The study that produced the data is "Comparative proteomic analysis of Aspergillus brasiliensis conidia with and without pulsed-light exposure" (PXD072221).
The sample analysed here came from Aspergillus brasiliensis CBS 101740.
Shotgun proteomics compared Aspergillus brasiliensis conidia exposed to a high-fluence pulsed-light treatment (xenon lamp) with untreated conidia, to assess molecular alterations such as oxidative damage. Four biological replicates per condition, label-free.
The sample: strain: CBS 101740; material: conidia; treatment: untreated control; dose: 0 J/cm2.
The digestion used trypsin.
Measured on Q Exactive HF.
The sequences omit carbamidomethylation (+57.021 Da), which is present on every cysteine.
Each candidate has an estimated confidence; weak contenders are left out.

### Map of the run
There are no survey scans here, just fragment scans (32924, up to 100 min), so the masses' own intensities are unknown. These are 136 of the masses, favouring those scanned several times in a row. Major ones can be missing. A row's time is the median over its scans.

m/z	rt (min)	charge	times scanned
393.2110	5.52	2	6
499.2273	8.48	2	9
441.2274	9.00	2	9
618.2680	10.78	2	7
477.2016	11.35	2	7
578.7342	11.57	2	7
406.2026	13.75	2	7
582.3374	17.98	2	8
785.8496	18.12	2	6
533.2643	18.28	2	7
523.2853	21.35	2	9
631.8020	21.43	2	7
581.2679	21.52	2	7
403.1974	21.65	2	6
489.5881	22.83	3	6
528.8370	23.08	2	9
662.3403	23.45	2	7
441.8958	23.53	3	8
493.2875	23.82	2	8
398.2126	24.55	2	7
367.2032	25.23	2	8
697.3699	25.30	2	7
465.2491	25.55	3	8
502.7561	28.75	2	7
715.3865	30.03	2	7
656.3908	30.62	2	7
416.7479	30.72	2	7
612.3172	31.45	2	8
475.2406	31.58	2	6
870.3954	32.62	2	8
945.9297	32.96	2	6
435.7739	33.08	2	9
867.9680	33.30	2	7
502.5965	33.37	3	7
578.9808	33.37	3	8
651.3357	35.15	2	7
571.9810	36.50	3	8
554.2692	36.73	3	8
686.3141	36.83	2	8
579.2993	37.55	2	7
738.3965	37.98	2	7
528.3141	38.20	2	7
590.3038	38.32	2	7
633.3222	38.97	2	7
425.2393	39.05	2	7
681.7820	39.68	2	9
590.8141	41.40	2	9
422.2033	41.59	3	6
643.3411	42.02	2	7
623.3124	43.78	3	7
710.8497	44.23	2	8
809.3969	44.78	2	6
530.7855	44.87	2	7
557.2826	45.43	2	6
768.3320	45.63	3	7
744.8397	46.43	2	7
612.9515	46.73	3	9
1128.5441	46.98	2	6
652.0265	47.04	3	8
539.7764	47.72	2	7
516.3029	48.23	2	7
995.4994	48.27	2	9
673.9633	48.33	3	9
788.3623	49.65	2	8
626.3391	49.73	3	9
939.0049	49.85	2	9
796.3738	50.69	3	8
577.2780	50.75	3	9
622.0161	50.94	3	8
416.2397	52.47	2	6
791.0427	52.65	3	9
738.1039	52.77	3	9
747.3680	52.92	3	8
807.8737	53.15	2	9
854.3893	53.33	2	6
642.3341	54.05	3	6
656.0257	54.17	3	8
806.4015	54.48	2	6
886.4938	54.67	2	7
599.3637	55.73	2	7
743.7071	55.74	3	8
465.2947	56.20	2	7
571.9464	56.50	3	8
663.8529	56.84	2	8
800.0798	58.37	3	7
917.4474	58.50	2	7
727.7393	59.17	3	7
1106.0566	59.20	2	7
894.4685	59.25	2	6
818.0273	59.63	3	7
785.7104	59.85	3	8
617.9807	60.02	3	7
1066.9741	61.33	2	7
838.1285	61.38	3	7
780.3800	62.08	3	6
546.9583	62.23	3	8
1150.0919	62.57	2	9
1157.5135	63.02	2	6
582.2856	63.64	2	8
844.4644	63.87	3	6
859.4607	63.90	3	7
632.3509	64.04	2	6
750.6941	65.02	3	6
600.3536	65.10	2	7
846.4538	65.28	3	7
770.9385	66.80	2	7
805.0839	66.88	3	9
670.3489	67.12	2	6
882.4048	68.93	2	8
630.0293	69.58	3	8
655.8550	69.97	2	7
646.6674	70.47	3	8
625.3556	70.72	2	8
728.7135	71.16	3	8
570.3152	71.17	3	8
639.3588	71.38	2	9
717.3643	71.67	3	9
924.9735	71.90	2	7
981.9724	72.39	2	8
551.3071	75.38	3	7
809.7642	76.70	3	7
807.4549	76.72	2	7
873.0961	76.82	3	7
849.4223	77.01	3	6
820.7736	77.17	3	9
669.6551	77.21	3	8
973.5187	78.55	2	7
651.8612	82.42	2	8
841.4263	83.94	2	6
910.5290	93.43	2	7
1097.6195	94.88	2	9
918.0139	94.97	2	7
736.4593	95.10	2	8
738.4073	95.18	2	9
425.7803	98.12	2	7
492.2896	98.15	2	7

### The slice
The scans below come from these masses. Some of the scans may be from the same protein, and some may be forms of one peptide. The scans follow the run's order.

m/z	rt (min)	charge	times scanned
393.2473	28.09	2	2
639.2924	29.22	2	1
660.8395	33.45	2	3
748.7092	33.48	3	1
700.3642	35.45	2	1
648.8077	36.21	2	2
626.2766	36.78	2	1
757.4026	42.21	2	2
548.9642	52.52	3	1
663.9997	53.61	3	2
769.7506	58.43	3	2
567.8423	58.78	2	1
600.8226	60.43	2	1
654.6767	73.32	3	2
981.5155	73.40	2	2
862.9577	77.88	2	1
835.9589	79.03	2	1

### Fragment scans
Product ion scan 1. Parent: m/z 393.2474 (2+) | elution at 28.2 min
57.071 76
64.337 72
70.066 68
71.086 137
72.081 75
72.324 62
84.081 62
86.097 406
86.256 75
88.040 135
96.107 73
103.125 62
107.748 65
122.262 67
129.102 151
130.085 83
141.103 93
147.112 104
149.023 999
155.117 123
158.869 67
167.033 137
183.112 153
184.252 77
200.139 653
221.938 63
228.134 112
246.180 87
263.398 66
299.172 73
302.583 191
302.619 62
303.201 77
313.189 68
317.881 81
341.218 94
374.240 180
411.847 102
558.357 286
Ion assignments:
200.139,a2
86.097,immonium L/I
558.357,y6
374.240,y4
129.102,y1-H2O
228.134,b2
147.112,y1
341.218,int(LAGV)
246.180,y2
130.085,y1-NH3
303.201,y3
72.081,immonium V
299.172,b3
84.081,immonium K-NH3
Possible sequences:
1) NIALAGVK (confident, 99%)

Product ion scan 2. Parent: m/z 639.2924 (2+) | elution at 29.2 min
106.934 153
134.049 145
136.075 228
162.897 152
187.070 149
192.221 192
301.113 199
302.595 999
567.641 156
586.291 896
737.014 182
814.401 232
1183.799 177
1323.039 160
Ion assignments:
586.291,y5
814.401,y7
136.075,immonium Y
301.113,b3
187.070,b2
Possible sequences:
1) ADNYDIPQADR (probable, 90%)

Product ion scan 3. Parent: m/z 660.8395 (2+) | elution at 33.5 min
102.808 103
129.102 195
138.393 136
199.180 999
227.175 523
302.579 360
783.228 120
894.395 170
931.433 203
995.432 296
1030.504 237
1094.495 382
Ion assignments:
199.180,a2
227.175,b2
1094.495,y9
995.432,y8
1030.504,y9-CH4SO
931.433,y8-CH4SO
129.102,y1-H2O
894.395,y7
Possible sequences:
1) IIVTDM(ox)DQIEK (probable, 90%)

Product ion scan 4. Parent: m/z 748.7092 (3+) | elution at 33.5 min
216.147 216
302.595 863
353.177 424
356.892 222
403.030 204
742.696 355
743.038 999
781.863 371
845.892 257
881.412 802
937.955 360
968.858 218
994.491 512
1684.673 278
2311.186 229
Ion assignments:
881.412,y14²⁺
994.491,y16²⁺
353.177,b3-NH3
781.863,y12²⁺
937.955,y15²⁺
742.696,p-H2O³⁺
845.892,y13²⁺
Possible sequences:
1) QQLLAQQQAQRDFEEQQR (probable, 90%)

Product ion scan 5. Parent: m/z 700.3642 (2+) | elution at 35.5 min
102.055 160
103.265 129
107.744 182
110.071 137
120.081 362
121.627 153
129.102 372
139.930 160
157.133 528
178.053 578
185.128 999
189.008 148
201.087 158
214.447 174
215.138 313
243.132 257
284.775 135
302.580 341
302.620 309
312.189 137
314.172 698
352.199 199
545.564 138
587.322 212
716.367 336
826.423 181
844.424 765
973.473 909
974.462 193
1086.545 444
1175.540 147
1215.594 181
Ion assignments:
185.128,b2
973.473,y8
844.424,y7
314.172,b3
157.133,a2
1086.545,y9
716.367,y6
215.138,int(EL-CO)
243.132,int(EL)
587.322,y5
826.423,y7-H2O
1215.594,y10
102.055,immonium E
201.087,int(AE)
Possible sequences:
1) LAELEQENLNAR (confident, 99%)

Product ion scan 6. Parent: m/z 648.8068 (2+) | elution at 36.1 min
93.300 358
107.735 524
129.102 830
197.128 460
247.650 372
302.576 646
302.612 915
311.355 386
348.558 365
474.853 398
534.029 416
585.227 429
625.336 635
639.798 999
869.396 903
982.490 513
Ion assignments:
639.798,p-H2O²⁺
869.396,y7
625.336,y5
982.490,y8
Possible sequences:
1) QGEIDESLYSR (probable, 90%)

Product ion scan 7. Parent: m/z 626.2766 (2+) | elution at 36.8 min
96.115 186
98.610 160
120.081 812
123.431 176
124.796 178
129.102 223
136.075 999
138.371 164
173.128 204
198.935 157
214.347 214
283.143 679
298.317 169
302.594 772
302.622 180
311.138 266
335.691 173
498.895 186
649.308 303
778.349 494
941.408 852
Ion assignments:
136.075,immonium Y
941.408,y7
120.081,immonium F
283.143,a2
778.349,y6
649.308,y5
311.138,b2
Possible sequences:
1) FYYECSNLR (probable, 90%)

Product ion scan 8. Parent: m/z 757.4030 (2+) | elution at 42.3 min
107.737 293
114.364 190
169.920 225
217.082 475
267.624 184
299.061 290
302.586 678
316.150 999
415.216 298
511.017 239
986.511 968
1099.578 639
Ion assignments:
316.150,b3
986.511,y8
1099.578,y9
217.082,b2
415.216,b4
Possible sequences:
1) TDVVINNNLEVQR (probable, 90%)

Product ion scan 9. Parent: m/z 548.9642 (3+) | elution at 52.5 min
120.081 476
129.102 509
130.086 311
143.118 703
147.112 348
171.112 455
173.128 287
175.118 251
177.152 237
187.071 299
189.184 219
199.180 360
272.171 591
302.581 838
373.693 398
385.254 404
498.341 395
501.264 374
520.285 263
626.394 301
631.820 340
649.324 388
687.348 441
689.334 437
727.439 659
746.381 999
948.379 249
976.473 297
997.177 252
Ion assignments:
746.381,y6
272.171,y2
120.081,immonium F
687.348,b6
373.693,y6²⁺
649.324,y5
520.285,y4
175.118,y1
Possible sequences:
1) KVVDNMIVPEFTPR (probable, 90%)
Probably co-isolated: EGALTQILPR (2+, m/z 549.32): b2 187.071, y3 385.254, y4 498.341, y5 626.394, y6 727.439

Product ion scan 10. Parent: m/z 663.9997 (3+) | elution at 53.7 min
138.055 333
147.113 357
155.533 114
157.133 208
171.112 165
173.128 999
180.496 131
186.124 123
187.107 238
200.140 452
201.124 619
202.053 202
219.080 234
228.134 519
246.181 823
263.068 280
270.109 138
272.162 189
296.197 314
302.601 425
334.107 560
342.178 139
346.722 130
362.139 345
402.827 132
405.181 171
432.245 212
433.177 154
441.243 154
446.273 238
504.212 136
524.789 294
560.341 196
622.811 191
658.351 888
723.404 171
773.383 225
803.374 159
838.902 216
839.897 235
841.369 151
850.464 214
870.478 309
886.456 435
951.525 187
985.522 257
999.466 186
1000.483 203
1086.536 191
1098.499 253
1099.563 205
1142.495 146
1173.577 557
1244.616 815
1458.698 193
Ion assignments:
173.128,a2
246.181,y2
1244.616,y11
201.124,b2
334.107,int(AM(ox)D)
1173.577,y10
200.140,int(KA)
147.113,y1
362.139,int(M(ox)DV)
296.197,b3-H2O
870.478,y7
263.068,int(M(ox)D)
219.080,int(AM(ox))
838.902,y15²⁺
432.245,y4
560.341,y5
1458.698,y13
622.811,y11²⁺
1086.536,y9
272.162,y5-NH3²⁺
723.404,y6
171.112,int(VA)
803.374,y14²⁺
433.177,int(AM(ox)DV)
Possible sequences:
1) ISIAM(ox)DVASSEFYKADVK (confident, 99%)

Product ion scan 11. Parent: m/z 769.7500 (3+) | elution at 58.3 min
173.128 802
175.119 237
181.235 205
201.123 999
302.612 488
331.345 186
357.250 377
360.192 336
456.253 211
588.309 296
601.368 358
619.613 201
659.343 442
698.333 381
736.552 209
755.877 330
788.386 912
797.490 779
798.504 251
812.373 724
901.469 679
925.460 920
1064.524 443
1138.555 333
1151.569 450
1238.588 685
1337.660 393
Ion assignments:
925.460,y10
797.490,b7
812.373,y9
901.469,y18-H2O²⁺
698.333,y8
601.368,b5
360.192,y4
1138.555,y12
755.877,y15²⁺
175.119,y1
Possible sequences:
1) KPYVLPVPFQNVLNGGSHAGGR (probable, 90%)
Probably co-isolated: SIVSSYIEAGEINR (2+, m/z 769.40): b2 201.123, y5 588.309, y6 659.343, y7 788.386, y10 1151.569, y12 1337.660

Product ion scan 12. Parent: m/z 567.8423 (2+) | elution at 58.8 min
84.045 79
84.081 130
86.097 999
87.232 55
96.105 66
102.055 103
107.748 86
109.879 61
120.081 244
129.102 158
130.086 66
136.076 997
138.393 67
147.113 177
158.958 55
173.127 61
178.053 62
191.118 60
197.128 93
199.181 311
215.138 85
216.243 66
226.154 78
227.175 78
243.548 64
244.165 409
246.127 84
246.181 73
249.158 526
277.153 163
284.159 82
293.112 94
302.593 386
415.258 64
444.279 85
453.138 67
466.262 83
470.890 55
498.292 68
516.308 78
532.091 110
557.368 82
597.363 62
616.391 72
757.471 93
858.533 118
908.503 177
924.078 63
Ion assignments:
86.097,immonium L/I
136.076,immonium Y
249.158,a2
244.165,y2
199.181,int(LI-CO)
147.113,y1
277.153,b2
129.102,y1-H2O
84.081,immonium K-NH3
858.533,y8
197.128,int(VP)
757.471,y7
215.138,int(LT)
444.279,y4
557.368,y5
227.175,int(LI)
226.154,y2-H2O
130.086,y1-NH3
Possible sequences:
1) YLTSLITVPK (confident, 99%)

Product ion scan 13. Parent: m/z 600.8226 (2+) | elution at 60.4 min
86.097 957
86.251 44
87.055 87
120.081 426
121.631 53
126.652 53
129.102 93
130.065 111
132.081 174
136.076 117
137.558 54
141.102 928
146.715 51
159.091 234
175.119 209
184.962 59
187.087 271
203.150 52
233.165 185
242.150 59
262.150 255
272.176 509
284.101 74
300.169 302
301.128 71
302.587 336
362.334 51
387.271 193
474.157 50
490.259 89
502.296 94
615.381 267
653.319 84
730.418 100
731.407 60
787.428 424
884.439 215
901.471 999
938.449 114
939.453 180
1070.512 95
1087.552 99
Ion assignments:
901.471,y8
86.097,immonium L/I
272.176,a2
787.428,y7
300.169,b2
615.381,y5
159.091,immonium W
884.439,y8-NH3
175.119,y1
387.271,y3
1087.552,y9
502.296,y4
87.055,immonium N
301.128,int(WN)
Possible sequences:
1) LWNGDIDVIR (confident, 99%)

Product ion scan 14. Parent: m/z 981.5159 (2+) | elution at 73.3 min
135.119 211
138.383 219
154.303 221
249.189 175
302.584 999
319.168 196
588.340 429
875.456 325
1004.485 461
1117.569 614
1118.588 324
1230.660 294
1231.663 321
Ion assignments:
1117.569,y11
1004.485,y10
588.340,y6
875.456,y9
1231.663,y12 isotope
1230.660,y12
319.168,y3
Possible sequences:
1) AVASSTNTLIETADGVISGR (probable, 90%)

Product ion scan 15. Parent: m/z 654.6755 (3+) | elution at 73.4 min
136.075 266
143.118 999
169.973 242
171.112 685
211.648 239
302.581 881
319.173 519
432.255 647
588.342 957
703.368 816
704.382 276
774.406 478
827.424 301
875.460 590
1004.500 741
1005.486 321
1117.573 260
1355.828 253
Same neutral mass as scan 14, in a different charge state and at about the same time. Shared peaks include scan 14's y3, y6, y9, y10 and y11.
Ion assignments:
143.118,a2
588.342,y6
703.368,y7
1004.500,y10
171.112,b2
432.255,y4
875.460,y9
319.173,y3
774.406,y8
827.424,b9-H2O
1117.573,y11
Possible sequences:
1) AVASSTNTLIETADGVISGR (probable, 90%)

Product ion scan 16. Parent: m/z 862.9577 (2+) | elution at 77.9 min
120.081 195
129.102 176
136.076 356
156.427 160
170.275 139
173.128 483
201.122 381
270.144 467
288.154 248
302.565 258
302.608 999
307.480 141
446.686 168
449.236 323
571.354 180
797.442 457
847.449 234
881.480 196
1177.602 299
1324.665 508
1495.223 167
Ion assignments:
1324.665,y13
173.128,a2
270.144,b3-H2O
201.122,b2
449.236,y4
1177.602,y12
288.154,b3
847.449,y8
120.081,immonium F
129.102,y1-H2O
Possible sequences:
1) TVSIFSGSVADVLSNTK (probable, 90%)

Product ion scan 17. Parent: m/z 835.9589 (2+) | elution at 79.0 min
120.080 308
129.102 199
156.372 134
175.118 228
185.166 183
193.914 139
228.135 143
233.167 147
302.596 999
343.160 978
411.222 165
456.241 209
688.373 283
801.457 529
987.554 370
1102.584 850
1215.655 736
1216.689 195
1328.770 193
Ion assignments:
343.160,b3
1102.584,y10
1215.655,y11
801.457,y7
987.554,y9
688.373,y6
175.118,y1
456.241,b4
1328.770,y12
228.135,b2
Possible sequences:
1) INDIIDSVLQTGVQR (confident, 99%)

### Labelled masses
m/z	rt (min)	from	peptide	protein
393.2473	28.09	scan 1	NIALAGVK	Glutathione S-transferase omega-like 2 (A0A1L9U5A7)
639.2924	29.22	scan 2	ADNYDIPQADR	Glutathione S-transferase omega-like 2 (A0A1L9U5A7)
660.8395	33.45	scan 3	IIVTDM(ox)DQIEK	Glutathione S-transferase omega-like 2 (A0A1L9U5A7)
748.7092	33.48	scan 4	QQLLAQQQAQRDFEEQQR	Cytoskeleton assembly control protein Sla2 (A0A1L9V320)
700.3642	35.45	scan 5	LAELEQENLNAR	Cytoskeleton assembly control protein Sla2 (A0A1L9V320)
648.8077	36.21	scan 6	QGEIDESLYSR	Glutathione S-transferase omega-like 2 (A0A1L9U5A7)
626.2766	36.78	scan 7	FYYECSNLR	Cytoskeleton assembly control protein Sla2 (A0A1L9V320)
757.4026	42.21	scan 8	TDVVINNNLEVQR	Cytoskeleton assembly control protein Sla2 (A0A1L9V320)
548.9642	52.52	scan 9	KVVDNMIVPEFTPR	Glutathione S-transferase omega-like 2 (A0A1L9U5A7)
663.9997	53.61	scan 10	ISIAM(ox)DVASSEFYKADVK	Enolase (A0A1L9UGE4)
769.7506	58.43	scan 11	KPYVLPVPFQNVLNGGSHAGGR	Enolase (A0A1L9UGE4)
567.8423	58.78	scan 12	YLTSLITVPK	Cytoskeleton assembly control protein Sla2 (A0A1L9V320)
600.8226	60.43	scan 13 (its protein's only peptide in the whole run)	LWNGDIDVIR	N-acetylglucosaminylphosphatidylinositol deacetylase (A0A1L9U2N8) (rests on one peptide)
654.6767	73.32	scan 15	AVASSTNTLIETADGVISGR	Cytoskeleton assembly control protein Sla2 (A0A1L9V320)
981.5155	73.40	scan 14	AVASSTNTLIETADGVISGR	Cytoskeleton assembly control protein Sla2 (A0A1L9V320)
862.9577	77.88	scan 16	TVSIFSGSVADVLSNTK	Cytoskeleton assembly control protein Sla2 (A0A1L9V320)
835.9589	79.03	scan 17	INDIIDSVLQTGVQR	Cytoskeleton assembly control protein Sla2 (A0A1L9V320)

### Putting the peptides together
- Scans 1, 2, 3, 6 and 9: 5 peptides of Glutathione S-transferase omega-like 2 (ASPBRDRAFT_59296, A0A1L9U5A7). These scans cover residues 15-25, 58-65, 466-476, 757-770 and 843-853 of its 1447 residues.
- Scans 4, 5, 7, 8, 12, 14, 15, 16 and 17: 8 peptides of Cytoskeleton assembly control protein Sla2 (ASPBRDRAFT_61705, A0A1L9V320). These scans cover residues 235-253, 329-346, 372-383, 634-648, 708-724, 771-783 and 907-926 of its 1043 residues.
- Scans 10 and 11: 2 peptides of Enolase (ASPBRDRAFT_129036, A0A1L9UGE4). These scans cover residues 142-163 and 241-258 of its 438 residues.